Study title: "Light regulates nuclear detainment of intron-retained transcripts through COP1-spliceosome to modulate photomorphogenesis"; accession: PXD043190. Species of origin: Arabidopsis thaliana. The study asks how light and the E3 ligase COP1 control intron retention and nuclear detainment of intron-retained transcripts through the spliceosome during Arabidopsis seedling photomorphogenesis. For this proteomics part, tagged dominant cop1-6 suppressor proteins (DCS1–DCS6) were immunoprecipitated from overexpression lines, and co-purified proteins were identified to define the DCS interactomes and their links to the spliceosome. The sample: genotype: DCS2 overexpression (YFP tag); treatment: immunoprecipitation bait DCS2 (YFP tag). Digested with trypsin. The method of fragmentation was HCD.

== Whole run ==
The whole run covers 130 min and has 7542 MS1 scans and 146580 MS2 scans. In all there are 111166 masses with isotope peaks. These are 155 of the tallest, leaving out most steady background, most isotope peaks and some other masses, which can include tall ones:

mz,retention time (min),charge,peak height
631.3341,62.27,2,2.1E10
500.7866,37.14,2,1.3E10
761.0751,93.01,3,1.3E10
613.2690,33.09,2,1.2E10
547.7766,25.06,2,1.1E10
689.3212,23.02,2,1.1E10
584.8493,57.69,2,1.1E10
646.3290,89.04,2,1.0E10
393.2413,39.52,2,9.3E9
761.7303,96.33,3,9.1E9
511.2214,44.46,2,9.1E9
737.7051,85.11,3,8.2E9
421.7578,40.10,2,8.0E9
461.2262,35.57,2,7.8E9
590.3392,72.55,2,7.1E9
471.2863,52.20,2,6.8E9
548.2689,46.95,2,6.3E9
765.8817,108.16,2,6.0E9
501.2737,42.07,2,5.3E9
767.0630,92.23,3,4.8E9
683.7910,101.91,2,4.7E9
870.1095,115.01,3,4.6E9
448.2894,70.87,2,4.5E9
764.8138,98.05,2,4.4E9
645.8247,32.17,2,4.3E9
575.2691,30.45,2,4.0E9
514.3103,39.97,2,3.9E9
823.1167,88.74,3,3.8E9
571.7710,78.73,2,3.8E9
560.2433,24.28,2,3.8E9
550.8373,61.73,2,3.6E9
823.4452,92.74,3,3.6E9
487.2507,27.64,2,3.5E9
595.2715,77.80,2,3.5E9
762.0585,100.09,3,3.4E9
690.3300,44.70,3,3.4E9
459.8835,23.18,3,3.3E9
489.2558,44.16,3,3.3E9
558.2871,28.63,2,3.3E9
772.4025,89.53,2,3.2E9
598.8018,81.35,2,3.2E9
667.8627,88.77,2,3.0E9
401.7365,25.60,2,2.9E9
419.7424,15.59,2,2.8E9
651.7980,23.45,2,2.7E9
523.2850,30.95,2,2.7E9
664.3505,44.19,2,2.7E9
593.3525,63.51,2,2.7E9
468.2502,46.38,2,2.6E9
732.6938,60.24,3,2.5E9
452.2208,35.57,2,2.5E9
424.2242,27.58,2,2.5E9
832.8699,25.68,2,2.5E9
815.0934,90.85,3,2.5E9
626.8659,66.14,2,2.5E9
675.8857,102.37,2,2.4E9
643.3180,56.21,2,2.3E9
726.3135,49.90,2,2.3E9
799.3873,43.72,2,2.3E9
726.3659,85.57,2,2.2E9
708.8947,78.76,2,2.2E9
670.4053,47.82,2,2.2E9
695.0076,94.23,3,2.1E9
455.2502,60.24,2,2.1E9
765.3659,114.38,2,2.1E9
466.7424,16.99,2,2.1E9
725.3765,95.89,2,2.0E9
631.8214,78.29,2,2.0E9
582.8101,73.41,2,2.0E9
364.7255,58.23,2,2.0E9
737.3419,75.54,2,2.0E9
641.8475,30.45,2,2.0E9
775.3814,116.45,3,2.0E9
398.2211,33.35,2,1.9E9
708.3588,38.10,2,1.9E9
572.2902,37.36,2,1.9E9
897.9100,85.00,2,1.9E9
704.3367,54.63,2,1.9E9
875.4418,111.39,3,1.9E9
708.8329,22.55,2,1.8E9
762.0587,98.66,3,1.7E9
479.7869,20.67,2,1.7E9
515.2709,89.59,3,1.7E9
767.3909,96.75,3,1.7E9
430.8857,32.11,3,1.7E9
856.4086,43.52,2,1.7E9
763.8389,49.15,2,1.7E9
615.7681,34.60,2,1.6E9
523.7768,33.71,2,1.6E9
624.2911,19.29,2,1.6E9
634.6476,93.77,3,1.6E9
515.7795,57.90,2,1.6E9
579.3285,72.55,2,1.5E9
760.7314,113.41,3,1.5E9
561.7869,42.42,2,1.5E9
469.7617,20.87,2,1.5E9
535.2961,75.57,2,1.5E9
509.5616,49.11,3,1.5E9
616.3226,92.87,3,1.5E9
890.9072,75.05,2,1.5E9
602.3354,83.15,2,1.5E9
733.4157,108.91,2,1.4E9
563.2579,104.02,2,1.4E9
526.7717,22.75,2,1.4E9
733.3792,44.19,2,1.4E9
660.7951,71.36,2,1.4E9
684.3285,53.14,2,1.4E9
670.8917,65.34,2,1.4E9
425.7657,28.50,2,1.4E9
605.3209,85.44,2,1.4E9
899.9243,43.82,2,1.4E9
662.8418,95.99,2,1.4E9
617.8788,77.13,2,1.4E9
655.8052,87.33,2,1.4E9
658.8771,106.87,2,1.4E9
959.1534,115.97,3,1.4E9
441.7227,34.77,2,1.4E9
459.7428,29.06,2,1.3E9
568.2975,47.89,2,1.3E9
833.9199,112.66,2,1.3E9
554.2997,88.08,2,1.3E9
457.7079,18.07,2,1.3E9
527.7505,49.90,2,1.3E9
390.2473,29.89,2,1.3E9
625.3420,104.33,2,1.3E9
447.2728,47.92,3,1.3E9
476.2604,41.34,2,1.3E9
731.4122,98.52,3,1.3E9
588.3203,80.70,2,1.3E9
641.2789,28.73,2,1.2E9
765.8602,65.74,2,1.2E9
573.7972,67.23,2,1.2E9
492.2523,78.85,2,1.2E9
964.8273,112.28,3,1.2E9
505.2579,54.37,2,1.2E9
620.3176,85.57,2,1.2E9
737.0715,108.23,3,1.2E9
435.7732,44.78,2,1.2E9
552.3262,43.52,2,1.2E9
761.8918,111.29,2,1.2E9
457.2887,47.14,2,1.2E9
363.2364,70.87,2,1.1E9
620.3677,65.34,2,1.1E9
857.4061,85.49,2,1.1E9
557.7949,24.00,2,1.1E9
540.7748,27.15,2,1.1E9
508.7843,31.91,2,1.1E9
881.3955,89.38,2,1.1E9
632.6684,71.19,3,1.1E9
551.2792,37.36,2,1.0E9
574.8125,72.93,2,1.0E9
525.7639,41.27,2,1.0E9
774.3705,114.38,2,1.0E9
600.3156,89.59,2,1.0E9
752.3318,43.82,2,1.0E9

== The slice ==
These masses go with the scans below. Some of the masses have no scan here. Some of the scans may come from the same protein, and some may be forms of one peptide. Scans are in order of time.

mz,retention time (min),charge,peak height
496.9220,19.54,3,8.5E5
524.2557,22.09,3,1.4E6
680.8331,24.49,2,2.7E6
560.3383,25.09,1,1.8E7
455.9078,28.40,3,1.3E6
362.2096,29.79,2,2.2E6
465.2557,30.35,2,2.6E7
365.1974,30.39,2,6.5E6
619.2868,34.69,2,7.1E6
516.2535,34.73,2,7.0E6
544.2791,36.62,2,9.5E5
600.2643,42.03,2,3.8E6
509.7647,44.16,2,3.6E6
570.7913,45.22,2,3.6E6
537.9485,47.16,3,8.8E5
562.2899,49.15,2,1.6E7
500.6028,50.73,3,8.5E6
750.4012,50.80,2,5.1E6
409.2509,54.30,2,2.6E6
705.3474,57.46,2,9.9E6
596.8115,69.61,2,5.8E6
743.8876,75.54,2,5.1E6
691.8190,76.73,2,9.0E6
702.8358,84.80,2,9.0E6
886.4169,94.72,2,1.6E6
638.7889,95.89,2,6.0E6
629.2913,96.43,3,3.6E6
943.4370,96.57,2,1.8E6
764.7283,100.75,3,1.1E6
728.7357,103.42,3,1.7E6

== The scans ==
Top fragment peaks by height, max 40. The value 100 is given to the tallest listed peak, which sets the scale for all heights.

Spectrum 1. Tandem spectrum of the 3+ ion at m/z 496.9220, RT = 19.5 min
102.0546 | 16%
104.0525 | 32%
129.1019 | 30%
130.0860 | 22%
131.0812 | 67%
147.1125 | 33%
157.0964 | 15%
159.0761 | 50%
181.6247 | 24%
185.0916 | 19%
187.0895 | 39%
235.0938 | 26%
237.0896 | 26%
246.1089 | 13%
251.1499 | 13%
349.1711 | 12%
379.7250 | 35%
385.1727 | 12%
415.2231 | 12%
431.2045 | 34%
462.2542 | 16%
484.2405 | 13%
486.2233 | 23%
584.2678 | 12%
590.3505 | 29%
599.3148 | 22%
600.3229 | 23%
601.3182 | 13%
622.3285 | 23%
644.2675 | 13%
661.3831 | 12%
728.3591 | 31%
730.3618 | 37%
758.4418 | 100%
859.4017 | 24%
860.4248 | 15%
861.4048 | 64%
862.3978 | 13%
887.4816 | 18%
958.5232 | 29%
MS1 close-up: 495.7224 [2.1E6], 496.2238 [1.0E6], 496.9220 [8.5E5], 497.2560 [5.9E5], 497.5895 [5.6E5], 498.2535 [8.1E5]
Putative peptide: SASPSTAEPASEVKK
Conf.: confident, 99%
Lower-ranked matches: n/a
Labelled peaks: 147.1125 -> y1, 590.3505 -> y5, 661.3831 -> y6, 758.4418 -> y7, 379.7250 -> y7^2+, 887.4816 -> y8, 958.5232 -> y9, 622.3285 -> y12^2+, 415.2231 -> y12^3+, 159.0761 -> b2, 246.1089 -> b3, 129.1019 -> y1-H2O, 130.0860 -> y1-NH3, 584.2678 -> b7-H2O, 131.0812 -> a2, 157.0964 -> SP-CO internal, 185.0916 -> SP internal, 385.1727 -> EPAS internal, 484.2405 -> PASEV internal, 102.0546 -> imm. E

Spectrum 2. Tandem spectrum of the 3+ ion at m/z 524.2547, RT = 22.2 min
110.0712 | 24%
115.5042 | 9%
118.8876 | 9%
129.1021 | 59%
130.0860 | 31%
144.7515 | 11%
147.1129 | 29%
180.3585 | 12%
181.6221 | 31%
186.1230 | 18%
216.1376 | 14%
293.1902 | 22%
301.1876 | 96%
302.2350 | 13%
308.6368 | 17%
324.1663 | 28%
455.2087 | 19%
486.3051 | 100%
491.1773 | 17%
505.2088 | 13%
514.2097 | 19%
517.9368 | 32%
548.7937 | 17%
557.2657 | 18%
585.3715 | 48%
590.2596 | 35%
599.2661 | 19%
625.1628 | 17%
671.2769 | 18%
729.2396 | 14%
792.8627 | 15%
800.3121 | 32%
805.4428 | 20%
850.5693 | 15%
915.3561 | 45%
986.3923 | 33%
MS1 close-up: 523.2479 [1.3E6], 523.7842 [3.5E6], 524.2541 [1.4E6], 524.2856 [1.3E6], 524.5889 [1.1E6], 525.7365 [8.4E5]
Putative peptide: SVHMTDEDAVGKPGK
Conf.: confident, 99%
Lower-ranked matches: n/a
Labelled peaks: 147.1129 -> y1, 301.1876 -> y3, 486.3051 -> y5, 585.3715 -> y6, 293.1902 -> y6^2+, 324.1663 -> b3, 455.2087 -> b4, 671.2769 -> b6, 915.3561 -> b8, 986.3923 -> b9, 129.1021 -> y1-H2O, 130.0860 -> y1-NH3, 186.1230 -> y2-H2O, 110.0712 -> imm. H

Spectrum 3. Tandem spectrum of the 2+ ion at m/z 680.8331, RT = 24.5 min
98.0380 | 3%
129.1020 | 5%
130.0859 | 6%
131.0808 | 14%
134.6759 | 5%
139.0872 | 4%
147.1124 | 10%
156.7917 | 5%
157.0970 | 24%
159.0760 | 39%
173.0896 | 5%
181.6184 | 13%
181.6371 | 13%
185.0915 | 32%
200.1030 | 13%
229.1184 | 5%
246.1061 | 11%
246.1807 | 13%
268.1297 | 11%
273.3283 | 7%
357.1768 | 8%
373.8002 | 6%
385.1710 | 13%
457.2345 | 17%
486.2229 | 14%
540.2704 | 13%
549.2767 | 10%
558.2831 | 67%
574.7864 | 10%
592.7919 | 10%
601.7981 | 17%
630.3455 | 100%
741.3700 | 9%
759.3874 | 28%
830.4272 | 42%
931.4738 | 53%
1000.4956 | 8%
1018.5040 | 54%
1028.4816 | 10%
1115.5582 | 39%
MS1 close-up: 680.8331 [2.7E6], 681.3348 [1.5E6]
Against scan 1, the neutral mass is about 128.09 Da lighter. The peaks in common include that scan's b2, b3 and y1. Moved by the same mass, divided by the ion's charge: that scan's y7 to 630.3455 (y6 here), y8 to 759.3874 (y7 here), y9 to 830.4272 (y8 here), y12^2+ to 558.2831 (y11^2+ here).
Putative peptide: SASPSTAEPASEVK
Conf.: confident, 99%
Lower-ranked matches: n/a
Labelled peaks: 147.1124 -> y1, 246.1807 -> y2, 630.3455 -> y6, 759.3874 -> y7, 830.4272 -> y8, 931.4738 -> y9, 1018.5040 -> y10, 1115.5582 -> y11, 558.2831 -> y11^2+, 601.7981 -> y12^2+, 159.0760 -> b2, 246.1061 -> b3, 129.1020 -> y1-H2O, 130.0859 -> y1-NH3, 741.3700 -> y7-H2O, 457.2345 -> y9-H2O^2+, 1000.4956 -> y10-H2O, 549.2767 -> y11-H2O^2+, 592.7919 -> y12-H2O^2+, 131.0808 -> a2, 157.0970 -> SP-CO internal, 185.0915 -> SP internal, 229.1184 -> EV internal, 357.1768 -> PSTA internal, 385.1710 -> EPAS internal, 486.2229 -> PSTAE internal

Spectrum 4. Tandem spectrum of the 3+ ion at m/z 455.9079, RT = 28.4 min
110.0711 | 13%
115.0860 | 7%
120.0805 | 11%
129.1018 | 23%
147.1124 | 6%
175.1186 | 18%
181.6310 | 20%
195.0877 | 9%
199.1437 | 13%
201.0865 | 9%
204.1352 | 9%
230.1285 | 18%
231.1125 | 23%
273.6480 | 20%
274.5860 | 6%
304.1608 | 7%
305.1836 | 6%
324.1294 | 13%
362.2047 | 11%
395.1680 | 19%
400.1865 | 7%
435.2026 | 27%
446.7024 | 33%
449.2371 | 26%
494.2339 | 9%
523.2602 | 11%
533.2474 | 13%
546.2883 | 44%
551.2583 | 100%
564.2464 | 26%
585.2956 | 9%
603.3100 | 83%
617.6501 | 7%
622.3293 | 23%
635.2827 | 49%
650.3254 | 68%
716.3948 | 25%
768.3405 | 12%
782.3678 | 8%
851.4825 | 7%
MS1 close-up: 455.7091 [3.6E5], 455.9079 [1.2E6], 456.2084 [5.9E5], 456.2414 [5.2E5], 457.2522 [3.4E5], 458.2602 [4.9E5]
Putative peptide: HGEAVGVIGPSGTGK
Conf.: confident, 99%
Lower-ranked matches: n/a
Labelled peaks: 147.1124 -> y1, 204.1352 -> y2, 305.1836 -> y3, 362.2047 -> y4, 449.2371 -> y5, 546.2883 -> y6, 273.6480 -> y6^2+, 603.3100 -> y7, 716.3948 -> y8, 195.0877 -> b2, 324.1294 -> b3, 395.1680 -> b4, 494.2339 -> b5, 551.2583 -> b6, 650.3254 -> b7, 129.1018 -> y1-H2O, 585.2956 -> y7-H2O, 533.2474 -> b6-H2O, 523.2602 -> a6, 622.3293 -> a7, 201.0865 -> EA internal, 110.0711 -> imm. H

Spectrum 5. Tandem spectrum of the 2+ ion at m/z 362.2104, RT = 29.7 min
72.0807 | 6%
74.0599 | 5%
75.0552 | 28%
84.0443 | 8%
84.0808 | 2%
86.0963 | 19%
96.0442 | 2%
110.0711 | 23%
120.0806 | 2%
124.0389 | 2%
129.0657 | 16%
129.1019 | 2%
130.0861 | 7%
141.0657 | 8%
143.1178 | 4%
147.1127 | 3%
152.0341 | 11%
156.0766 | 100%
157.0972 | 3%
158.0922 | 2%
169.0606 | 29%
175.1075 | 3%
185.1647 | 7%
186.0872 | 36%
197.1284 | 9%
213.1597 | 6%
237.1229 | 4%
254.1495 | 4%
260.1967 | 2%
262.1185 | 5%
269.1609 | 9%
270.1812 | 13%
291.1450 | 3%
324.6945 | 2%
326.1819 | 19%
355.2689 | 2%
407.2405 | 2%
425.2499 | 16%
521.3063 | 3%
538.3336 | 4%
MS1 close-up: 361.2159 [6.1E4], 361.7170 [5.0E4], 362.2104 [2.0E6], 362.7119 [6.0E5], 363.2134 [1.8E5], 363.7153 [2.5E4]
Putative peptide: GQIVGIH
Conf.: confident, 99%
Lower-ranked matches: n/a
Labelled peaks: 156.0766 -> y1, 269.1609 -> y2, 326.1819 -> y3, 425.2499 -> y4, 538.3336 -> y5, 186.0872 -> b2, 407.2405 -> y4-H2O, 169.0606 -> b2-NH3, 158.0922 -> a2, 129.1019 -> VG-CO internal, 157.0972 -> VG internal, 185.1647 -> IV-CO internal, 213.1597 -> IV internal, 270.1812 -> IVG internal, 72.0807 -> imm. V, 84.0443 -> imm. Q-NH3, 86.0963 -> imm. L/I, 110.0711 -> imm. H

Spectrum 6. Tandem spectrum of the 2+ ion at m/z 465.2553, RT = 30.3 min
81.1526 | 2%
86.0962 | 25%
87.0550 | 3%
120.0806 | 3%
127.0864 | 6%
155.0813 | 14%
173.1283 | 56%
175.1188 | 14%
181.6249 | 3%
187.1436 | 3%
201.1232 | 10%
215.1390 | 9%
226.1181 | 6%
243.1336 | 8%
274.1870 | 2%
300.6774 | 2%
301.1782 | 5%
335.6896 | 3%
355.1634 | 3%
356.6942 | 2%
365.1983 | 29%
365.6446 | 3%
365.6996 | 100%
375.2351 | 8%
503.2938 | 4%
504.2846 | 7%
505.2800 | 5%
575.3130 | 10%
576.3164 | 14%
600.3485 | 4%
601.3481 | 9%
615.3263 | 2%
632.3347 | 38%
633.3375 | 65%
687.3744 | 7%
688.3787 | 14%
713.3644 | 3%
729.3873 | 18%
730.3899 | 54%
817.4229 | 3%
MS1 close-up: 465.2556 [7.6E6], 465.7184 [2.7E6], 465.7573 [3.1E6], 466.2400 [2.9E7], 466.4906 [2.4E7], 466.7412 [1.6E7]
Putative peptide: SLPGAETVR
Conf.: confident, 99%
Lower-ranked matches: n/a
Labelled peaks: 175.1188 -> y1, 274.1870 -> y2, 375.2351 -> y3, 575.3130 -> y5, 632.3347 -> y6, 729.3873 -> y7, 365.1983 -> y7^2+, 201.1232 -> b2, 173.1283 -> a2, 226.1181 -> PGA internal, 355.1634 -> PGAE internal, 86.0962 -> imm. L/I

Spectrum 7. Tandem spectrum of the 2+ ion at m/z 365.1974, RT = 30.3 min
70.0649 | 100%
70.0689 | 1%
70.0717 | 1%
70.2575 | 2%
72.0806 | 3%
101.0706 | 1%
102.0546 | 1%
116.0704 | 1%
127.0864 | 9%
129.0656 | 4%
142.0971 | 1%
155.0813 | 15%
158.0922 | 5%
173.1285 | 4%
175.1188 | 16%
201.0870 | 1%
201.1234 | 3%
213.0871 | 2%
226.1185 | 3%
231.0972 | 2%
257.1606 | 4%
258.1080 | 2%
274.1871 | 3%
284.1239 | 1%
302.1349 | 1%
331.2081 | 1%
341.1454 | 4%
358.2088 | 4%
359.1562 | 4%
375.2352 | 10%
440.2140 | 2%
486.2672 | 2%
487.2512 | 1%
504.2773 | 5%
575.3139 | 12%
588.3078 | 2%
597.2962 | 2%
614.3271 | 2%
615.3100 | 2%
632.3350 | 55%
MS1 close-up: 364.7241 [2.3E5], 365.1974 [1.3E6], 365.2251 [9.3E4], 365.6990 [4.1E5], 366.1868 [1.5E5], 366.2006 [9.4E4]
Compared with scan 6, the neutral mass is about 200.12 Da lighter. The peaks in common include scan 6's y1, y2, y3, y5 and y6.
Putative peptide: PGAETVR
Conf.: confident, 99%
Lower-ranked matches: n/a
Labelled peaks: 175.1188 -> y1, 274.1871 -> y2, 375.2352 -> y3, 504.2773 -> y4, 575.3139 -> y5, 632.3350 -> y6, 155.0813 -> b2, 226.1185 -> b3, 158.0922 -> y1-NH3, 257.1606 -> y2-NH3, 358.2088 -> y3-NH3, 486.2672 -> y4-H2O, 487.2512 -> y4-NH3, 614.3271 -> y6-H2O, 615.3100 -> y6-NH3, 127.0864 -> a2, 101.0706 -> GA-CO internal, 129.0656 -> GA internal, 173.1285 -> TV-CO internal, 201.0870 -> AE internal, 201.1234 -> TV internal, 213.0871 -> ET-H2O internal, 231.0972 -> ET internal, 258.1080 -> GAE internal, 284.1239 -> AET-H2O internal, 302.1349 -> AET internal, 359.1562 -> GAET internal, 70.0649 -> imm. P, 72.0806 -> imm. V, 102.0546 -> imm. E

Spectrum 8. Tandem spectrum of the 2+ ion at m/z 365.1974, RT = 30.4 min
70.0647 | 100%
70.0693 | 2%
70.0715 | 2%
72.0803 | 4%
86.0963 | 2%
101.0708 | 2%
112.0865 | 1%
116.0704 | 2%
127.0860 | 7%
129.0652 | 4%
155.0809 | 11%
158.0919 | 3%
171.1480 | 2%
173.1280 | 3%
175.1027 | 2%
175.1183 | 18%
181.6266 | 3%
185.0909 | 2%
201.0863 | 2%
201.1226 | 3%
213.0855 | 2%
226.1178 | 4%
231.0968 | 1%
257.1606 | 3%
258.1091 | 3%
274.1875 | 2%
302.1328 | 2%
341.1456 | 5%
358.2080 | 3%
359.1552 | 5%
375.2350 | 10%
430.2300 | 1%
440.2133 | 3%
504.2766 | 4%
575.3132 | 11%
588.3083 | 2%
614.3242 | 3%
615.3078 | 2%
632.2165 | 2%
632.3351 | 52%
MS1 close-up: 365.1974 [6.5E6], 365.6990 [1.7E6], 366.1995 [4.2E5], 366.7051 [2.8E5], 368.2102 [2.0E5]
Same precursor as scan 7 and at about the same time. Recurring here: that scan's b2, b3, y1, y2, y3, y4, y5 and y6.
Putative peptide: PGAETVR
Conf.: confident, 99%
Lower-ranked matches: n/a
Labelled peaks: 175.1183 -> y1, 274.1875 -> y2, 375.2350 -> y3, 504.2766 -> y4, 575.3132 -> y5, 632.3351 -> y6, 155.0809 -> b2, 226.1178 -> b3, 158.0919 -> y1-NH3, 257.1606 -> y2-NH3, 358.2080 -> y3-NH3, 614.3242 -> y6-H2O, 615.3078 -> y6-NH3, 127.0860 -> a2, 101.0708 -> GA-CO internal, 129.0652 -> GA internal, 173.1280 -> TV-CO internal, 201.0863 -> AE internal, 201.1226 -> TV internal, 213.0855 -> ET-H2O internal, 231.0968 -> ET internal, 258.1091 -> GAE internal, 302.1328 -> AET internal, 359.1552 -> GAET internal, 70.0647 -> imm. P, 72.0803 -> imm. V, 112.0865 -> imm. R-NH3

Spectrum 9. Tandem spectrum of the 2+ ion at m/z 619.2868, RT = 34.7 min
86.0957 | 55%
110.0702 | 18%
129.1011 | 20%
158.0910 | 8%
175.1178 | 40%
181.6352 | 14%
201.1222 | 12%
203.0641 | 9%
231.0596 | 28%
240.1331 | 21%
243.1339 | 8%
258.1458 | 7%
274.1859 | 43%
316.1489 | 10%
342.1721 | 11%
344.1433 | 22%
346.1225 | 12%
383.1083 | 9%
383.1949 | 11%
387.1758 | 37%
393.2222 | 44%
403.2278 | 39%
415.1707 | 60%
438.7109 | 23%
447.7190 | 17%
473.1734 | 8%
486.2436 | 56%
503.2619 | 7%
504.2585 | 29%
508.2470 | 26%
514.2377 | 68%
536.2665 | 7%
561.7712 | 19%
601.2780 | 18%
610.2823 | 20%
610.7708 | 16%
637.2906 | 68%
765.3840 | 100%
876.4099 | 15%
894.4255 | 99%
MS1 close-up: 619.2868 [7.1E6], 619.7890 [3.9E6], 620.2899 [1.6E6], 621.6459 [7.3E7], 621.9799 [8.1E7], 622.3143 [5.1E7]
Putative peptide: DDIEKEDAFR
Conf.: confident, 99%
Lower-ranked matches: n/a
Labelled peaks: 175.1178 -> y1, 393.2222 -> y3, 508.2470 -> y4, 637.2906 -> y5, 765.3840 -> y6, 383.1949 -> y6^2+, 894.4255 -> y7, 447.7190 -> y7^2+, 504.2585 -> y8^2+, 561.7712 -> y9^2+, 231.0596 -> b2, 344.1433 -> b3, 601.2780 -> b5, 158.0910 -> y1-NH3, 876.4099 -> y7-H2O, 438.7109 -> y7-H2O^2+, 203.0641 -> a2, 316.1489 -> a3, 610.2823 -> precursor-H2O^2+, 610.7708 -> precursor-NH3^2+, 243.1339 -> IE internal, 86.0957 -> imm. L/I

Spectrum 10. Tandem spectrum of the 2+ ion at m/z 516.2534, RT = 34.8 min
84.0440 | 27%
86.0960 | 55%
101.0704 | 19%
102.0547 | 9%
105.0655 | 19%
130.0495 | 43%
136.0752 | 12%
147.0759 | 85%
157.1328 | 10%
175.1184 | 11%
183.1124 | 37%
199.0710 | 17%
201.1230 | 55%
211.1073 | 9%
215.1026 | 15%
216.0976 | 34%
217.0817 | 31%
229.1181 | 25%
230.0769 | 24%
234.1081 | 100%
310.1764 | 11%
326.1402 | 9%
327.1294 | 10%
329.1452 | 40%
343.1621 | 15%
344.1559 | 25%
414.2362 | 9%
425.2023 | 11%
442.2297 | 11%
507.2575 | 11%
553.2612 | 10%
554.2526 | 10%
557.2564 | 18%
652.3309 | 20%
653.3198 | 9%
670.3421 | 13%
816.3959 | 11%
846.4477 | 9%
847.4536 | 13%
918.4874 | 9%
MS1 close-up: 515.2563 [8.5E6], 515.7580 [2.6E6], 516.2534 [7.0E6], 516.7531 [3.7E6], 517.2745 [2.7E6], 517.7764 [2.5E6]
Putative peptide: EVVDNIQSQ
Conf.: confident, 99%
Lower-ranked matches: n/a
Labelled peaks: 147.0759 -> y1, 234.1081 -> y2, 229.1181 -> b2, 557.2564 -> b5, 670.3421 -> b6, 130.0495 -> y1-NH3, 216.0976 -> y2-H2O, 217.0817 -> y2-NH3, 344.1559 -> y3-H2O, 211.1073 -> b2-H2O, 310.1764 -> b3-H2O, 425.2023 -> b4-H2O, 652.3309 -> b6-H2O, 653.3198 -> b6-NH3, 102.0547 -> a1, 201.1230 -> a2, 215.1026 -> VD internal, 230.0769 -> DN internal, 329.1452 -> VDN internal, 343.1621 -> DNI internal, 442.2297 -> VDNI internal, 84.0440 -> imm. E-H2O, 86.0960 -> imm. L/I, 101.0704 -> imm. Q

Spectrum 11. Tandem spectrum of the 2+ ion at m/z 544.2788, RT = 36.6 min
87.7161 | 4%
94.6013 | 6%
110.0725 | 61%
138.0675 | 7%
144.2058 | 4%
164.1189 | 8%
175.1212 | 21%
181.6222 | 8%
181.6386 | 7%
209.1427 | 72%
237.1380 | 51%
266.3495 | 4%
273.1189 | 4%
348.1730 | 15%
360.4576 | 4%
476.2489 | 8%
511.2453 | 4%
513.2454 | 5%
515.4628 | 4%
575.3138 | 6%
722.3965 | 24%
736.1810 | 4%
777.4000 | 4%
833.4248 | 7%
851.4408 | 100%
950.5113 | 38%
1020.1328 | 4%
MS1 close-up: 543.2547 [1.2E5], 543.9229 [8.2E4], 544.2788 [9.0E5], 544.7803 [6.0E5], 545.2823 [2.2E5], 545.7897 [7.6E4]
Putative peptide: HVEFVSVDR
Conf.: confident, 99%
Lower-ranked matches: n/a
Labelled peaks: 175.1212 -> y1, 476.2489 -> y4, 575.3138 -> y5, 722.3965 -> y6, 851.4408 -> y7, 950.5113 -> y8, 237.1380 -> b2, 513.2454 -> b4, 273.1189 -> y2-NH3, 833.4248 -> y7-H2O, 348.1730 -> b3-H2O, 209.1427 -> a2, 110.0725 -> imm. H

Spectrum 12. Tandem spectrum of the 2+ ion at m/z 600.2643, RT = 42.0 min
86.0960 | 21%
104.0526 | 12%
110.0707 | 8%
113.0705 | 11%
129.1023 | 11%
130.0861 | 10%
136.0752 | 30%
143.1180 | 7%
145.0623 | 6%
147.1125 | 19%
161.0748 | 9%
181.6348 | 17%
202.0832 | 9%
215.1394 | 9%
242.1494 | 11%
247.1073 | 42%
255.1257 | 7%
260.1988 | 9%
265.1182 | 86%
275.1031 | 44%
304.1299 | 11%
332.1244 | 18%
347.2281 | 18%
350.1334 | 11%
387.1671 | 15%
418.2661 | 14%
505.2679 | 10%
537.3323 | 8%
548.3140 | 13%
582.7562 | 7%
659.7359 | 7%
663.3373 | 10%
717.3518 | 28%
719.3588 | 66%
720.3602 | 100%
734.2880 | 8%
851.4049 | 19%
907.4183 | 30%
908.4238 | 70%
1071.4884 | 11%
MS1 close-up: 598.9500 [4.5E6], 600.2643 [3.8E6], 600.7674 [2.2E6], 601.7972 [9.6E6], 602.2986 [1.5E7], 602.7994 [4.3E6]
Putative peptide: EYGMGDEASIK
Conf.: fairly confident, 95%
Lower-ranked matches: n/a
Labelled peaks: 147.1125 -> y1, 260.1988 -> y2, 347.2281 -> y3, 418.2661 -> y4, 719.3588 -> y7, 907.4183 -> y9, 350.1334 -> b3, 129.1023 -> y1-H2O, 130.0861 -> y1-NH3, 275.1031 -> b2-H2O, 332.1244 -> b3-H2O, 265.1182 -> a2, 86.0960 -> imm. L/I, 104.0526 -> imm. M, 136.0752 -> imm. Y

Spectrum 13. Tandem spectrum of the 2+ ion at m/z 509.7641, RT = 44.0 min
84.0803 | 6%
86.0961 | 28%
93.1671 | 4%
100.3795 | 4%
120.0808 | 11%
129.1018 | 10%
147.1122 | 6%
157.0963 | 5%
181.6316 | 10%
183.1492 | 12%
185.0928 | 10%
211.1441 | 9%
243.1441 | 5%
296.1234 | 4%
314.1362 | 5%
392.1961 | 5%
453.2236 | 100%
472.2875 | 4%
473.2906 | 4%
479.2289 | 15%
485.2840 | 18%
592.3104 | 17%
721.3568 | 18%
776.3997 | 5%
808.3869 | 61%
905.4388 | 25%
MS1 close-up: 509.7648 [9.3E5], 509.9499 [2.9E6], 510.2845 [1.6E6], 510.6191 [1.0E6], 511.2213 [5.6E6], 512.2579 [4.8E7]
Putative peptide: LPSELSGGMK
Conf.: confident, 99%
Lower-ranked matches: n/a
Labelled peaks: 147.1122 -> y1, 392.1961 -> y4, 479.2289 -> y5, 592.3104 -> y6, 721.3568 -> y7, 808.3869 -> y8, 905.4388 -> y9, 453.2236 -> y9^2+, 211.1441 -> b2, 129.1018 -> y1-H2O, 183.1492 -> a2, 157.0963 -> PS-CO internal, 185.0928 -> PS internal, 296.1234 -> PSE-H2O internal, 314.1362 -> PSE internal, 84.0803 -> imm. K-NH3, 86.0961 -> imm. L/I

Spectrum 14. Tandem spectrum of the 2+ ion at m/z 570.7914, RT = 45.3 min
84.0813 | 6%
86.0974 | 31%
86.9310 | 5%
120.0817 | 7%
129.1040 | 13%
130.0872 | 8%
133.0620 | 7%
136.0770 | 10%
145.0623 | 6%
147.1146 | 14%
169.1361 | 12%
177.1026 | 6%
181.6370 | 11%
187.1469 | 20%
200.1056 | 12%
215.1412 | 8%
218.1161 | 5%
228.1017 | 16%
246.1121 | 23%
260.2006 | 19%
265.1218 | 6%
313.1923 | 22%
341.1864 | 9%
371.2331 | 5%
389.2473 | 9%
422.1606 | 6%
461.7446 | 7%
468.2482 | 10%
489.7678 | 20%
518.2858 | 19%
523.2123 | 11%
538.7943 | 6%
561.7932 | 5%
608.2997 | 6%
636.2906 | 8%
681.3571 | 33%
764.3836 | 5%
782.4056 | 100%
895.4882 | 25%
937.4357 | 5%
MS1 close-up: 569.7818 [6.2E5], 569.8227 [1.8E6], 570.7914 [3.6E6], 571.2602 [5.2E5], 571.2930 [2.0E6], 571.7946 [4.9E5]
Putative peptide: SGTITYEELK
Conf.: confident, 99%
Lower-ranked matches: n/a
Labelled peaks: 147.1146 -> y1, 260.2006 -> y2, 389.2473 -> y3, 518.2858 -> y4, 681.3571 -> y5, 782.4056 -> y6, 895.4882 -> y7, 145.0623 -> b2, 246.1121 -> b3, 129.1040 -> y1-H2O, 130.0872 -> y1-NH3, 371.2331 -> y3-H2O, 764.3836 -> y6-H2O, 489.7678 -> y8-H2O^2+, 228.1017 -> b3-H2O, 341.1864 -> b4-H2O, 218.1161 -> a3, 561.7932 -> precursor-H2O^2+, 187.1469 -> TI-CO internal, 215.1412 -> TI internal, 265.1218 -> TY internal, 422.1606 -> YEE internal, 523.2123 -> TYEE internal, 84.0813 -> imm. K-NH3, 86.0974 -> imm. L/I, 136.0770 -> imm. Y

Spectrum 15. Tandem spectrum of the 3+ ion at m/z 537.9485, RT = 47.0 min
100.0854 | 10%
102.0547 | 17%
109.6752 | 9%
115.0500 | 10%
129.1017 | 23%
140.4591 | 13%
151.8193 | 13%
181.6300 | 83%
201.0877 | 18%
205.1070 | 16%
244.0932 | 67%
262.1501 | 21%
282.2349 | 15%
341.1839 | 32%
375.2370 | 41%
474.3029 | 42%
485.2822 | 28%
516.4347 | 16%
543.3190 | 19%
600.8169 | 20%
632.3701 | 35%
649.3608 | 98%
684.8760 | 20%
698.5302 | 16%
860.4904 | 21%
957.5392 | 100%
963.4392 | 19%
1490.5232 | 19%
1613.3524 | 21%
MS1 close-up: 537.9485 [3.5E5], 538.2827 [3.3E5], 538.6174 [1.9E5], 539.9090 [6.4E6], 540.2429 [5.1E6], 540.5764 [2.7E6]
Putative peptide: GGEAPDKPIDSAVLSR
Conf.: confident, 99%
Lower-ranked matches: n/a
Labelled peaks: 262.1501 -> y2, 375.2370 -> y3, 474.3029 -> y4, 632.3701 -> y6, 860.4904 -> y8, 957.5392 -> y9, 543.3190 -> y10^2+, 649.3608 -> y12^2+, 684.8760 -> y13^2+, 115.0500 -> b2, 244.0932 -> b3, 963.4392 -> b10-NH3, 201.0877 -> EA internal, 341.1839 -> PDK internal, 102.0547 -> imm. E

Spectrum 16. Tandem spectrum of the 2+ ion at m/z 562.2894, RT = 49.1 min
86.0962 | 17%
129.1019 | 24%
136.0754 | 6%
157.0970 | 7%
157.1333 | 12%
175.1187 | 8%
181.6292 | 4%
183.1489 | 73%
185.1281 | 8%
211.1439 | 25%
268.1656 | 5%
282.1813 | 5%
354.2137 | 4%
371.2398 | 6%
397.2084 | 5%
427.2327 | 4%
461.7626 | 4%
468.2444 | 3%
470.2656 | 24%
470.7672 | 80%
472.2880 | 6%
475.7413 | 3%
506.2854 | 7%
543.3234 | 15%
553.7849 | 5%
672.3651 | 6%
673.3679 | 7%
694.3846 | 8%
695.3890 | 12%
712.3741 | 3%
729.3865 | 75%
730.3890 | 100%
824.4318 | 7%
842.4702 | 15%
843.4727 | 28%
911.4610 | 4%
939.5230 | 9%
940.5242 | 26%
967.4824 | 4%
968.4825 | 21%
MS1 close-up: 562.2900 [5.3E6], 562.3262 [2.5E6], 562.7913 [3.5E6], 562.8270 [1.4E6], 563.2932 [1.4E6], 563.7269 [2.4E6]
Putative peptide: GVGSEGTTFLR
Conf.: doubtful, 25%
Lower-ranked matches: other, leaning, 75%
Labelled peaks: 175.1187 -> y1, 694.3846 -> y6, 967.4824 -> y9, 157.0970 -> b2, 475.7413 -> y9-NH3^2+, 129.1019 -> a2, 553.7849 -> precursor-NH3^2+, 86.0962 -> imm. L/I

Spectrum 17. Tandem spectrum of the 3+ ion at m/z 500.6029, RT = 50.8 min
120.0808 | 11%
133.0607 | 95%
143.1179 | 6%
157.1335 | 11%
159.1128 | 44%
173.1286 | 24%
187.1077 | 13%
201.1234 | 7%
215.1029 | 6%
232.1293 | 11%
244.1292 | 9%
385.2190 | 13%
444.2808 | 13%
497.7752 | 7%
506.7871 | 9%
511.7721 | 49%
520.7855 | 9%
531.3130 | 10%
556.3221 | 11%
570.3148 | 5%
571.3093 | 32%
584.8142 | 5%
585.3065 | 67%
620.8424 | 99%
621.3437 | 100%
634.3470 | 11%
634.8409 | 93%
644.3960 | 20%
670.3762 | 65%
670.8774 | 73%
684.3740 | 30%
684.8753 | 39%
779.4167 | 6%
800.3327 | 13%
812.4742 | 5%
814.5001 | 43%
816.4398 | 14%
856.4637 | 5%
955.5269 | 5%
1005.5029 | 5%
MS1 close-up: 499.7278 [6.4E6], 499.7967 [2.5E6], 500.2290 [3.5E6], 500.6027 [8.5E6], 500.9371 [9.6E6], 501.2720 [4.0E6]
Putative peptide: IDRPSARPEFVVN
Conf.: fairly confident, 90%
Lower-ranked matches: n/a
Labelled peaks: 133.0607 -> y1, 232.1293 -> y2, 385.2190 -> b3, 511.7721 -> b9^2+, 585.3065 -> b10^2+, 634.8409 -> b11^2+, 684.3740 -> b12^2+, 215.1029 -> y2-NH3, 779.4167 -> b7-NH3, 1005.5029 -> b9-NH3, 201.1234 -> a2, 120.0808 -> imm. F, 684.8753 -> b12^2+ M+1

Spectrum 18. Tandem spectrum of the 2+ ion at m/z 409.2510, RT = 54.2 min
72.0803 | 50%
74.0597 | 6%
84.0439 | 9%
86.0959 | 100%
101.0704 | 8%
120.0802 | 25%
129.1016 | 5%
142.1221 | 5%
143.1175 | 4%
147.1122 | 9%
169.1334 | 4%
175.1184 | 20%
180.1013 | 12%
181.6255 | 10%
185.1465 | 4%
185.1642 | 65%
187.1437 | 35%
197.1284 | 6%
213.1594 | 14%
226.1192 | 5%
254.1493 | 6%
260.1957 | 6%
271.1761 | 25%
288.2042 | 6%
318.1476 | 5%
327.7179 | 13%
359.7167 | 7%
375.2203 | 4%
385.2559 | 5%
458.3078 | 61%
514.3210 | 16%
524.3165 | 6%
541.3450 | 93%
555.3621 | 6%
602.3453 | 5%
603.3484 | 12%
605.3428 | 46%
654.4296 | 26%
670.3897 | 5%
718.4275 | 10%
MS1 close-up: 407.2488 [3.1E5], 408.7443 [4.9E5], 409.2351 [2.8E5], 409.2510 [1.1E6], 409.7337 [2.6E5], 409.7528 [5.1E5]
Putative peptide: VLM[+15.9949]GLLR
Conf.: confident, 98%
Lower-ranked matches: n/a
Labelled peaks: 175.1184 -> y1, 288.2042 -> y2, 458.3078 -> y4, 605.3428 -> y5, 718.4275 -> y6, 359.7167 -> y6^2+, 213.1594 -> b2, 271.1761 -> y2-NH3, 541.3450 -> y5-CH4SO, 654.4296 -> y6-CH4SO, 327.7179 -> y6-CH4SO^2+, 185.1642 -> a2, 318.1476 -> LM[+15.9949]G internal, 72.0803 -> imm. V, 86.0959 -> imm. L/I

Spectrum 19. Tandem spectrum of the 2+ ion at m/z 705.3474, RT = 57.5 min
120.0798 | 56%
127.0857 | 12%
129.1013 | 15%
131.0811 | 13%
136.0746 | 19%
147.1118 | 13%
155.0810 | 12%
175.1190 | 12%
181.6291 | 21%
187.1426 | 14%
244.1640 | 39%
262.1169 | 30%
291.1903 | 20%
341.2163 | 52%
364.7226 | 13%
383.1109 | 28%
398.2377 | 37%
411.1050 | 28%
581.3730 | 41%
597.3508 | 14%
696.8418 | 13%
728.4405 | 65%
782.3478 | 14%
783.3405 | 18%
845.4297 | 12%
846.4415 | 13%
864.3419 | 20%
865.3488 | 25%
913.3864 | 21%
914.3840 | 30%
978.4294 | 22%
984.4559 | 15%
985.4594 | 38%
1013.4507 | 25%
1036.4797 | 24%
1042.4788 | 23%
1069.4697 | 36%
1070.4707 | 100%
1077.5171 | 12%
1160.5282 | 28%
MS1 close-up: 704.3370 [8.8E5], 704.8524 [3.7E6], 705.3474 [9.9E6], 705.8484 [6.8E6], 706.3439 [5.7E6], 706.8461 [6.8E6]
Putative peptide: REGYEFMVGPPK
Conf.: confident, 99%
Lower-ranked matches: n/a
Labelled peaks: 147.1118 -> y1, 244.1640 -> y2, 341.2163 -> y3, 398.2377 -> y4, 782.3478 -> b6, 913.3864 -> b7, 1069.4697 -> b9, 129.1013 -> y1-H2O, 120.0798 -> imm. F, 136.0746 -> imm. Y

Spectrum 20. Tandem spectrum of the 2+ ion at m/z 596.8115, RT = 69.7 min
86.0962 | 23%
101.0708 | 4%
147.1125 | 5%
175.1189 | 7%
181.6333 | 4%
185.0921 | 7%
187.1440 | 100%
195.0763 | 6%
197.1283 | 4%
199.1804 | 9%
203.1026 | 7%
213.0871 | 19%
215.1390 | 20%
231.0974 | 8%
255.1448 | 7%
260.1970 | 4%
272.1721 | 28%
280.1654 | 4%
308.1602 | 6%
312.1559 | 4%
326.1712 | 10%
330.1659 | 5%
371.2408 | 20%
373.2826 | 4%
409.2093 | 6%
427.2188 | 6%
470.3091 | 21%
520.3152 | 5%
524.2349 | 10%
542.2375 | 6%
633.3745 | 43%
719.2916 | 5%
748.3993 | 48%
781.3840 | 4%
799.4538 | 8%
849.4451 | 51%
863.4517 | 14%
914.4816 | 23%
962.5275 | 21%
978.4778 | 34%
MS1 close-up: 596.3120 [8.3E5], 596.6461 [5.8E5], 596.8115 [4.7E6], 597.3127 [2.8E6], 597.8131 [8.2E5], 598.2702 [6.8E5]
Putative peptide: ETLTDYVVPR
Conf.: confident, 99%
Lower-ranked matches: n/a
Labelled peaks: 175.1189 -> y1, 272.1721 -> y2, 371.2408 -> y3, 470.3091 -> y4, 633.3745 -> y5, 748.3993 -> y6, 849.4451 -> y7, 962.5275 -> y8, 231.0974 -> b2, 255.1448 -> y2-NH3, 213.0871 -> b2-H2O, 326.1712 -> b3-H2O, 427.2188 -> b4-H2O, 203.1026 -> a2, 187.1440 -> TL-CO internal, 197.1283 -> VP internal, 215.1390 -> TL internal, 312.1559 -> LTD-H2O internal, 330.1659 -> LTD internal, 86.0962 -> imm. L/I

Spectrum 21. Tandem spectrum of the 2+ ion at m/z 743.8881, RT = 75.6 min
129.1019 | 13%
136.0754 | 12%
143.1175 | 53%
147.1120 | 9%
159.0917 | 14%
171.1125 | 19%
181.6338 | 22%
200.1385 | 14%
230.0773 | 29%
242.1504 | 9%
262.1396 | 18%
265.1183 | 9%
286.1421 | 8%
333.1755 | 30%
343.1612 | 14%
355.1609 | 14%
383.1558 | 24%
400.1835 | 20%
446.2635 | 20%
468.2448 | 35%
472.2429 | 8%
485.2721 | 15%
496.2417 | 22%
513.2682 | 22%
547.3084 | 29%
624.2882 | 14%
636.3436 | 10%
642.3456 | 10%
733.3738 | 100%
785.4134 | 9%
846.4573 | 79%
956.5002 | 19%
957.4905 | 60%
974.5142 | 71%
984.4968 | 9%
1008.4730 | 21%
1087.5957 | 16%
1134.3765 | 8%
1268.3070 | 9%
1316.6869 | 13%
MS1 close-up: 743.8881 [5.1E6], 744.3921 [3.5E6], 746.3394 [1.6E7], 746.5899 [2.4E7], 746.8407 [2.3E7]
Putative peptide: GIDNIQIGETIADK
Conf.: confident, 99%
Lower-ranked matches: n/a
Labelled peaks: 147.1120 -> y1, 262.1396 -> y2, 333.1755 -> y3, 446.2635 -> y4, 547.3084 -> y5, 733.3738 -> y7, 846.4573 -> y8, 974.5142 -> y9, 1087.5957 -> y10, 1316.6869 -> y12, 171.1125 -> b2, 286.1421 -> b3, 400.1835 -> b4, 513.2682 -> b5, 129.1019 -> y1-H2O, 956.5002 -> y9-H2O, 957.4905 -> y9-NH3, 383.1558 -> b4-NH3, 496.2417 -> b5-NH3, 143.1175 -> a2, 485.2721 -> a5, 230.0773 -> DN internal, 242.1504 -> IQ internal, 343.1612 -> IDN internal

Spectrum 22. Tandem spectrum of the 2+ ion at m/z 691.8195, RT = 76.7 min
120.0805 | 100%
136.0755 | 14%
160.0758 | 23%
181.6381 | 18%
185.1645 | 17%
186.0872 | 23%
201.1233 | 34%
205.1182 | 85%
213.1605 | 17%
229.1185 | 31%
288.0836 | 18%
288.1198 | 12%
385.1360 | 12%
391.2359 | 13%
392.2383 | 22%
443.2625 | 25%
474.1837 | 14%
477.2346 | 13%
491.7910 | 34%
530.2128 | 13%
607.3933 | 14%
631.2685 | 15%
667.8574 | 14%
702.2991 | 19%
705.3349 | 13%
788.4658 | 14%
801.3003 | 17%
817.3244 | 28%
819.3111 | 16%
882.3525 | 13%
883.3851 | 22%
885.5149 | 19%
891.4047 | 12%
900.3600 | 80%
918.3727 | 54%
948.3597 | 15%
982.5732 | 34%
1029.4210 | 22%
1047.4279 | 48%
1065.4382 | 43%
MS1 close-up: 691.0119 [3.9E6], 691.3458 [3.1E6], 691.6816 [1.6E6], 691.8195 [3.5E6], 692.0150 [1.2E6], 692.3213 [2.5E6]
Putative peptide: VEDGETADTFIVS
Conf.: confident, 99%
Lower-ranked matches: n/a
Labelled peaks: 205.1182 -> y2, 229.1185 -> b2, 530.2128 -> b5, 631.2685 -> b6, 702.2991 -> b7, 817.3244 -> b8, 918.3727 -> b9, 1065.4382 -> b10, 900.3600 -> b9-H2O, 1047.4279 -> b10-H2O, 201.1233 -> a2, 185.1645 -> IV-CO internal, 213.1605 -> IV internal, 288.1198 -> GET internal, 477.2346 -> DTFI internal, 120.0805 -> imm. F

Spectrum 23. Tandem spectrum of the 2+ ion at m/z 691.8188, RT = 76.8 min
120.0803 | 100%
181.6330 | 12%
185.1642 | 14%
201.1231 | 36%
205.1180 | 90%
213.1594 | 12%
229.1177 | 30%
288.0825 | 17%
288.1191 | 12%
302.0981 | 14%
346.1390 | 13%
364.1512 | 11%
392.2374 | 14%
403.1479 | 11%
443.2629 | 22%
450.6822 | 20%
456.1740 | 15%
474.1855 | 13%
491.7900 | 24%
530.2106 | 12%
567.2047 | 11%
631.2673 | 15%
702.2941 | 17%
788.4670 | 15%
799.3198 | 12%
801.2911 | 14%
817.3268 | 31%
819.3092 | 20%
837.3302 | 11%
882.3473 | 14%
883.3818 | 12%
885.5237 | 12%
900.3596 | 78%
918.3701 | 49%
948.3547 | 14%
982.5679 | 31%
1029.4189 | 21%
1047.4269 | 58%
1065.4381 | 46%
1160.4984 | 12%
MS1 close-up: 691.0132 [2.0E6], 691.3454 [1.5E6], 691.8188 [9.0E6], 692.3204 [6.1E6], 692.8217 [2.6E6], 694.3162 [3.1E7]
Same precursor as scan 22 and at about the same time. The peaks in common include scan 22's b2, b5, b7, b8, b9, b10 and y2.
Putative peptide: VEDGETADTFIVS
Conf.: confident, 99%
Lower-ranked matches: n/a
Labelled peaks: 205.1180 -> y2, 229.1177 -> b2, 530.2106 -> b5, 702.2941 -> b7, 817.3268 -> b8, 918.3701 -> b9, 1065.4381 -> b10, 799.3198 -> b8-H2O, 900.3596 -> b9-H2O, 1047.4269 -> b10-H2O, 1160.4984 -> b11-H2O, 201.1231 -> a2, 185.1642 -> IV-CO internal, 213.1594 -> IV internal, 288.1191 -> GET internal, 302.0981 -> EDG internal, 346.1390 -> DTF-H2O internal, 364.1512 -> DTF internal, 403.1479 -> DGET internal, 120.0803 -> imm. F

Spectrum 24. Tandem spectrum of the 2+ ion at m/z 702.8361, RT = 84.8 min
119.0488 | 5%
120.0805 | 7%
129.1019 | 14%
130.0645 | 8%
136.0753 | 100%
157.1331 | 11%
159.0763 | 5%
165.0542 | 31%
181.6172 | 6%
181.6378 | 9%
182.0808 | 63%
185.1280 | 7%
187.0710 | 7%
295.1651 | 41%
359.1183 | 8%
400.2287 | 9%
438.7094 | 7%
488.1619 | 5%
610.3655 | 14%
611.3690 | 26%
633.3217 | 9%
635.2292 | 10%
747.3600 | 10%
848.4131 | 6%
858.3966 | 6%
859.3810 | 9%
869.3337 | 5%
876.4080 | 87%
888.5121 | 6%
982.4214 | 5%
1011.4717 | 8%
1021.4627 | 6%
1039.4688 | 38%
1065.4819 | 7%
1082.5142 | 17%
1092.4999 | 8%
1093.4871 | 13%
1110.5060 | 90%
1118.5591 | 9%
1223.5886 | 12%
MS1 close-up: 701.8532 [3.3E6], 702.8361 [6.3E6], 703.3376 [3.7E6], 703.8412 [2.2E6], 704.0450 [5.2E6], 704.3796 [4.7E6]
Putative peptide: KLFEDNEYALY
Conf.: confident, 99%
Lower-ranked matches: n/a
Labelled peaks: 182.0808 -> y1, 295.1651 -> y2, 633.3217 -> b5, 747.3600 -> b6, 876.4080 -> b7, 438.7094 -> b7^2+, 1039.4688 -> b8, 1110.5060 -> b9, 1223.5886 -> b10, 858.3966 -> b7-H2O, 859.3810 -> b7-NH3, 1021.4627 -> b8-H2O, 1092.4999 -> b9-H2O, 1093.4871 -> b9-NH3, 848.4131 -> a7, 1011.4717 -> a8, 1082.5142 -> a9, 157.1331 -> AL-CO internal, 185.1280 -> AL internal, 359.1183 -> EDN internal, 488.1619 -> EDNE internal, 120.0805 -> imm. F, 136.0753 -> imm. Y

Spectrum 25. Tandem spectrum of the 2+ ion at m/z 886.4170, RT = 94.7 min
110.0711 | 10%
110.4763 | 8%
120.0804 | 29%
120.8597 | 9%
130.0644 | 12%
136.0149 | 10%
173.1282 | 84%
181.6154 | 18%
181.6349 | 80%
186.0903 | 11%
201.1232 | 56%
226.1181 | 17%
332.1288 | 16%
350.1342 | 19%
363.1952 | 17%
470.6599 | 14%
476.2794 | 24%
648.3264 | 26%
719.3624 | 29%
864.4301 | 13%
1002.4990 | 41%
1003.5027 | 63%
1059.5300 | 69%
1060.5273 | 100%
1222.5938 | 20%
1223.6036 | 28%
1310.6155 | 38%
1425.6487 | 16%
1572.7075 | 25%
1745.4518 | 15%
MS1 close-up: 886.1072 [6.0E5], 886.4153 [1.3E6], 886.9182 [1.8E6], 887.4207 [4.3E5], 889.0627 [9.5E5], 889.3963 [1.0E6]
Putative peptide: TVFDSYGPWAGDISTR
Conf.: confident, 99%
Lower-ranked matches: n/a
Labelled peaks: 363.1952 -> y3, 476.2794 -> y4, 648.3264 -> y6, 719.3624 -> y7, 1002.4990 -> y9, 1059.5300 -> y10, 1222.5938 -> y11, 201.1232 -> b2, 173.1282 -> a2, 350.1342 -> FDS internal, 120.0804 -> imm. F, 1223.6036 -> y11 M+1

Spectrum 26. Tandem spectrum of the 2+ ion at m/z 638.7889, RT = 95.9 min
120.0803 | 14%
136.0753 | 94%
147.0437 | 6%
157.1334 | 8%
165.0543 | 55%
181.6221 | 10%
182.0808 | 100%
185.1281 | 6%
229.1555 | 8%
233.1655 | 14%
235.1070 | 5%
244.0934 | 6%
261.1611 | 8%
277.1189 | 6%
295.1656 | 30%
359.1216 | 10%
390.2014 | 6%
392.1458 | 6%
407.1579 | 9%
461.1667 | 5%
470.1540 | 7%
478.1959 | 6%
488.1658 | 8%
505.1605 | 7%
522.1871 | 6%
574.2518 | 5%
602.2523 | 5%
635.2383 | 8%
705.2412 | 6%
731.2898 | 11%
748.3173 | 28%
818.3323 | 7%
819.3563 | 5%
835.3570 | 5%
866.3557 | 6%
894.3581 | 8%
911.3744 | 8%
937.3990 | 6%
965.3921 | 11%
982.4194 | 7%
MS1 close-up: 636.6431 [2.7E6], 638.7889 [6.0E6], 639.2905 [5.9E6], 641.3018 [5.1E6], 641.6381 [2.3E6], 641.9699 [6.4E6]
Relative to scan 24, this peptide measures about 128.09 Da lighter. The peaks in common include that scan's y1 and y2. Moved by the same mass: that scan's b7 to 748.3173 (b6 here), b8 to 911.3744 (b7 here), b9 to 982.4194 (b8 here).
Putative peptide: LFEDNEYALY
Conf.: confident, 99%
Lower-ranked matches: n/a
Labelled peaks: 182.0808 -> y1, 295.1656 -> y2, 261.1611 -> b2, 390.2014 -> b3, 748.3173 -> b6, 911.3744 -> b7, 982.4194 -> b8, 602.2523 -> b5-NH3, 731.2898 -> b6-NH3, 894.3581 -> b7-NH3, 965.3921 -> b8-NH3, 233.1655 -> a2, 157.1334 -> AL-CO internal, 185.1281 -> AL internal, 235.1070 -> YA internal, 244.0934 -> NE internal, 277.1189 -> FE internal, 359.1216 -> EDN internal, 392.1458 -> FED internal, 407.1579 -> NEY internal, 478.1959 -> NEYA internal, 488.1658 -> EDNE internal, 522.1871 -> DNEY internal, 120.0803 -> imm. F, 136.0753 -> imm. Y

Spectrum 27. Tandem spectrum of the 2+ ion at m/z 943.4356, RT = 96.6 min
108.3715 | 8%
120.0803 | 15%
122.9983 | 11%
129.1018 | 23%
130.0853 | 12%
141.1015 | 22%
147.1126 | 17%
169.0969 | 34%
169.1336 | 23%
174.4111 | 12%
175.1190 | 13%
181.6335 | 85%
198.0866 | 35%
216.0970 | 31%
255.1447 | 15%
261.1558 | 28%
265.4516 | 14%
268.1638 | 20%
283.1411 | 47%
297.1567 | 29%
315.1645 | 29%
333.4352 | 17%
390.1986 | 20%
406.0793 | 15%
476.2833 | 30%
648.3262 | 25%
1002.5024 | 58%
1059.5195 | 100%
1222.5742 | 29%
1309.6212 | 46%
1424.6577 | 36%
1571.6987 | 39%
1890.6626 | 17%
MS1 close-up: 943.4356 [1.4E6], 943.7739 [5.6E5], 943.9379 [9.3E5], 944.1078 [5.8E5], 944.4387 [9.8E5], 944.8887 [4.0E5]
Against scan 25, the neutral mass is about 114.04 Da heavier. Shared peaks include that scan's y4, y6, y9, y10 and y11. Moved by the same mass: that scan's b2 to 315.1645 (b3 here).
Putative peptide: NTVFDSYGPWAGDISTR
Conf.: confident, 99%
Lower-ranked matches: n/a
Labelled peaks: 175.1190 -> y1, 476.2833 -> y4, 648.3262 -> y6, 1002.5024 -> y9, 1059.5195 -> y10, 1222.5742 -> y11, 1309.6212 -> y12, 1424.6577 -> y13, 1571.6987 -> y14, 216.0970 -> b2, 315.1645 -> b3, 198.0866 -> b2-H2O, 297.1567 -> b3-H2O, 120.0803 -> imm. F

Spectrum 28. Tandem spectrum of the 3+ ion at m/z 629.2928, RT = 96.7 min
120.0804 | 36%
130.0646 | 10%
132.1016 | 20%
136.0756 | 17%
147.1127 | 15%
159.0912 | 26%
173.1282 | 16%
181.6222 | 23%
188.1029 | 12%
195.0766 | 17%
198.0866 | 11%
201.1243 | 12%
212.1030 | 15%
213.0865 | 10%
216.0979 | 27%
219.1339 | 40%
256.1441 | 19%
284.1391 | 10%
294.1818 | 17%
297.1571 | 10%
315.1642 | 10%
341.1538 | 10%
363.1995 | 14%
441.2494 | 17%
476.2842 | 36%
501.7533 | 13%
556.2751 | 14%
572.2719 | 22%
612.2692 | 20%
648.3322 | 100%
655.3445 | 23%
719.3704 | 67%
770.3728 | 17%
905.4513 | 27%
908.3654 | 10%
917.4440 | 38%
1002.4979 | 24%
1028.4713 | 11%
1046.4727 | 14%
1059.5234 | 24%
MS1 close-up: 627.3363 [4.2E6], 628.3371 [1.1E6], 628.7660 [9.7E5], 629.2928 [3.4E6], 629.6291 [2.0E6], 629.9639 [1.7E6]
The same neutral mass as scan 27, in a different charge state and at about the same time. The peaks in common include scan 27's b2, b3, y4, y6, y9 and y10.
Putative peptide: NTVFDSYGPWAGDISTR
Conf.: confident, 99%
Lower-ranked matches: n/a
Labelled peaks: 363.1995 -> y3, 476.2842 -> y4, 648.3322 -> y6, 719.3704 -> y7, 905.4513 -> y8, 1002.4979 -> y9, 501.7533 -> y9^2+, 1059.5234 -> y10, 216.0979 -> b2, 315.1642 -> b3, 198.0866 -> b2-H2O, 297.1571 -> b3-H2O, 188.1029 -> a2, 173.1282 -> TV-CO internal, 201.1243 -> TV internal, 256.1441 -> PW-CO internal, 284.1391 -> PW internal, 120.0804 -> imm. F, 136.0756 -> imm. Y, 159.0912 -> imm. W

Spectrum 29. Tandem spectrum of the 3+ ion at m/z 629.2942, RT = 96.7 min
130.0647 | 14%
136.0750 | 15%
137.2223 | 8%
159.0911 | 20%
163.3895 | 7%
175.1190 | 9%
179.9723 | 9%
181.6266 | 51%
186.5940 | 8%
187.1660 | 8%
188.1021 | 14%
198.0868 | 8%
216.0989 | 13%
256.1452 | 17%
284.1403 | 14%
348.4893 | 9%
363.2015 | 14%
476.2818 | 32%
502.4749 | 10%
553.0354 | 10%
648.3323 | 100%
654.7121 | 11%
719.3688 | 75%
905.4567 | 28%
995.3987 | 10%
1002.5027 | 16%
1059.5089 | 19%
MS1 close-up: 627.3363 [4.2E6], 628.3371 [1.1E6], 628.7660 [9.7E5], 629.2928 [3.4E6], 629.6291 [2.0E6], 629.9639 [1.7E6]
The same neutral mass as scan 27, at another charge and at about the same time. The peaks in common include that scan's b2, y1, y4, y6, y9 and y10.
Putative peptide: NTVFDSYGPWAGDISTR
Conf.: confident, 99%
Lower-ranked matches: n/a
Labelled peaks: 175.1190 -> y1, 363.2015 -> y3, 476.2818 -> y4, 648.3323 -> y6, 719.3688 -> y7, 905.4567 -> y8, 1002.5027 -> y9, 1059.5089 -> y10, 216.0989 -> b2, 198.0868 -> b2-H2O, 188.1021 -> a2, 256.1452 -> PW-CO internal, 284.1403 -> PW internal, 136.0750 -> imm. Y, 159.0911 -> imm. W

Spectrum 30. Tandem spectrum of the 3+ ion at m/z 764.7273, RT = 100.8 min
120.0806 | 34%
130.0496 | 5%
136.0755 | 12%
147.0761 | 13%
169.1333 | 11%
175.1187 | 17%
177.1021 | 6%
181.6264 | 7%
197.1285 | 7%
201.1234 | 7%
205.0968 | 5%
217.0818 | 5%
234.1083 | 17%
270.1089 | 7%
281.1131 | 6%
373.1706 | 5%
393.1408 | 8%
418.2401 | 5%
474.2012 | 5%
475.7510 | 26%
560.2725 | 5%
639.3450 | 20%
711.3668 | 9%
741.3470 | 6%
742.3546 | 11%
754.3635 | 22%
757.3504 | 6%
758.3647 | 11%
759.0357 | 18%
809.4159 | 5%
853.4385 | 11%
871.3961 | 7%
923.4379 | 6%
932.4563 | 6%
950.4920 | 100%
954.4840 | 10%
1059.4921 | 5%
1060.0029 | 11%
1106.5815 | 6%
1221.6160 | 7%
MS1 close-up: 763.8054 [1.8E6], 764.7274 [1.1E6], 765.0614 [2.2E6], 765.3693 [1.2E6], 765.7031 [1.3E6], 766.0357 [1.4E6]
Putative peptide: ISGVESNALTVDGVPVDSYLTR
Conf.: fairly confident, 90%
Lower-ranked matches: n/a
Labelled peaks: 175.1187 -> y1, 639.3450 -> y5, 754.3635 -> y6, 853.4385 -> y7, 950.4920 -> y8, 475.7510 -> y8^2+, 1106.5815 -> y10, 1221.6160 -> y11, 711.3668 -> y13^2+, 201.1234 -> b2, 758.3647 -> b8, 741.3470 -> b8-NH3, 954.4840 -> b10-H2O, 169.1333 -> VP-CO internal, 197.1285 -> VP internal, 217.0818 -> ES internal, 373.1706 -> SGVE internal, 136.0755 -> imm. Y

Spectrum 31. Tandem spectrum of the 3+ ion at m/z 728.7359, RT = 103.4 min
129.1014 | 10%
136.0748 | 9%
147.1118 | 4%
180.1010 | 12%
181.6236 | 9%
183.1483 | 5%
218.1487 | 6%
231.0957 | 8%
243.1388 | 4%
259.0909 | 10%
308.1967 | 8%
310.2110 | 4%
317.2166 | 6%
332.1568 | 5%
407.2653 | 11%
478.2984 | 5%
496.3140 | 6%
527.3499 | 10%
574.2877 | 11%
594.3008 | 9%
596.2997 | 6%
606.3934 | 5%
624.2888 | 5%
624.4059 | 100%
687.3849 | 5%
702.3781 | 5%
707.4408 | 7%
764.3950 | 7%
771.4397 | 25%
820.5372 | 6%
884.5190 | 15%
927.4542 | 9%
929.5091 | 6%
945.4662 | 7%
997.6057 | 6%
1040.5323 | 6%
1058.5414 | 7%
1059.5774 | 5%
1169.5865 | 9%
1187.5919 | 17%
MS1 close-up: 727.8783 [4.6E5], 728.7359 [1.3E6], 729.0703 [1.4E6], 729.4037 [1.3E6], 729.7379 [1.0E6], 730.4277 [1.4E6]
Putative peptide: EELNKPAYLEILM[+15.9949]PPLVAK
Conf.: confident, 99%
Lower-ranked matches: n/a
Labelled peaks: 147.1118 -> y1, 218.1487 -> y2, 317.2166 -> y3, 527.3499 -> y5, 624.4059 -> y6, 771.4397 -> y7, 884.5190 -> y8, 997.6057 -> y9, 259.0909 -> b2, 945.4662 -> b8, 1058.5414 -> b9, 1187.5919 -> b10, 594.3008 -> b10^2+, 129.1014 -> y1-H2O, 707.4408 -> y7-CH4SO, 596.2997 -> b5-H2O, 764.3950 -> b7-H2O, 927.4542 -> b8-H2O, 1040.5323 -> b9-H2O, 1169.5865 -> b10-H2O, 231.0957 -> a2, 308.1967 -> PPL internal, 310.2110 -> PLV internal, 332.1568 -> PAY internal, 407.2653 -> PPLV internal, 478.2984 -> PPLVA internal, 574.2877 -> PAYLE internal, 136.0748 -> imm. Y

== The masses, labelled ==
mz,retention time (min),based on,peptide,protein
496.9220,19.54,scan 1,SASPSTAEPASEVKK,SVR3
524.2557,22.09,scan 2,SVHMTDEDAVGKPGK,TGD3
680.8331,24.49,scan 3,SASPSTAEPASEVK,SVR3
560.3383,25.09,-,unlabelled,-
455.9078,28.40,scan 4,HGEAVGVIGPSGTGK,TGD3
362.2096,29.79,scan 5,GQIVGIH,SVR3
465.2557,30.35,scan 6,SLPGAETVR,Uncharacterized protein (A0A178VR20)
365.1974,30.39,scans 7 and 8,PGAETVR,Uncharacterized protein (A0A178VR20)
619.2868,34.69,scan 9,DDIEKEDAFR,TRN1
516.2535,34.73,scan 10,EVVDNIQSQ,VHA-C
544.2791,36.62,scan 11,HVEFVSVDR,SOX
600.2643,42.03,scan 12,EYGMGDEASIK,CPK21 (or a close relative)
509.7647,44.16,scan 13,LPSELSGGMK,TGD3
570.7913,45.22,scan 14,SGTITYEELK,CPK21 (or a close relative)
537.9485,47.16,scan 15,GGEAPDKPIDSAVLSR,CPK21 (or a close relative)
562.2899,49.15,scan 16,GVGSEGTTFLR (only a guess),"SVR3, if the peptide is right"
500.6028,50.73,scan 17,IDRPSARPEFVVN,SVR3
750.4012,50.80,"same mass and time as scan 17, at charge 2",IDRPSARPEFVVN,SVR3
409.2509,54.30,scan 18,VLM[+15.9949]GLLR,TRN1
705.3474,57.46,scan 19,REGYEFMVGPPK,SVR3
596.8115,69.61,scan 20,ETLTDYVVPR,VHA-C
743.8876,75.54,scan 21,GIDNIQIGETIADK,SVR3
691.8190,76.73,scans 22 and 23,VEDGETADTFIVS,SVR3
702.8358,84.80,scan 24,KLFEDNEYALY,VHA-C
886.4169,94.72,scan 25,TVFDSYGPWAGDISTR,SVR3
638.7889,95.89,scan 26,LFEDNEYALY,VHA-C
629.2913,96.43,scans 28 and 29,NTVFDSYGPWAGDISTR,SVR3
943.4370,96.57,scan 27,NTVFDSYGPWAGDISTR,SVR3
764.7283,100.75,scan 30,ISGVESNALTVDGVPVDSYLTR,VHA-C
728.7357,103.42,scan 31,EELNKPAYLEILM[+15.9949]PPLVAK,TRN1

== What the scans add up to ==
- Scans 1, 3, 5, 17, 19, 21, 22, 23, 25, 27, 28 and 29: 9 peptides of Putative elongation factor TypA-like SVR3, chloroplastic (SVR3, F4K410). These scans cover residues 59-73, 207-219, 355-368, 424-436, 452-463, 544-560 and 598-604 of its 675 residues. Scan 16 may belong here too.
- Scans 2, 4 and 13: 3 peptides of Protein TRIGALACTOSYLDIACYLGLYCEROL 3, chloroplastic (TGD3, Q9AT00). These scans cover residues 109-123, 216-225 and 271-285 of its 345 residues.
- Scans 6, 7 and 8: 2 peptides of Uncharacterized protein (At2g36885, A0A178VR20). These scans cover residues 96-104 of its 256 residues.
- Scans 9, 18 and 31: 3 peptides of Transportin-1 (TRN1, Q8H0U4). These scans cover residues 481-487, 554-572 and 808-817 of its 891 residues.
- Scans 10, 20, 24, 26 and 30: 5 peptides of V-type proton ATPase subunit C (VHA-C, Q9SDS7). These scans cover residues 83-104, 120-128, 201-210 and 214-224 of its 375 residues.
- Scans 12, 14 and 15: 3 peptides of Calcium-dependent protein kinase 21 (CPK21, Q9ZSA2). These scans cover residues 340-355, 397-406 and 483-493 of its 531 residues. Each could also come from a close relative.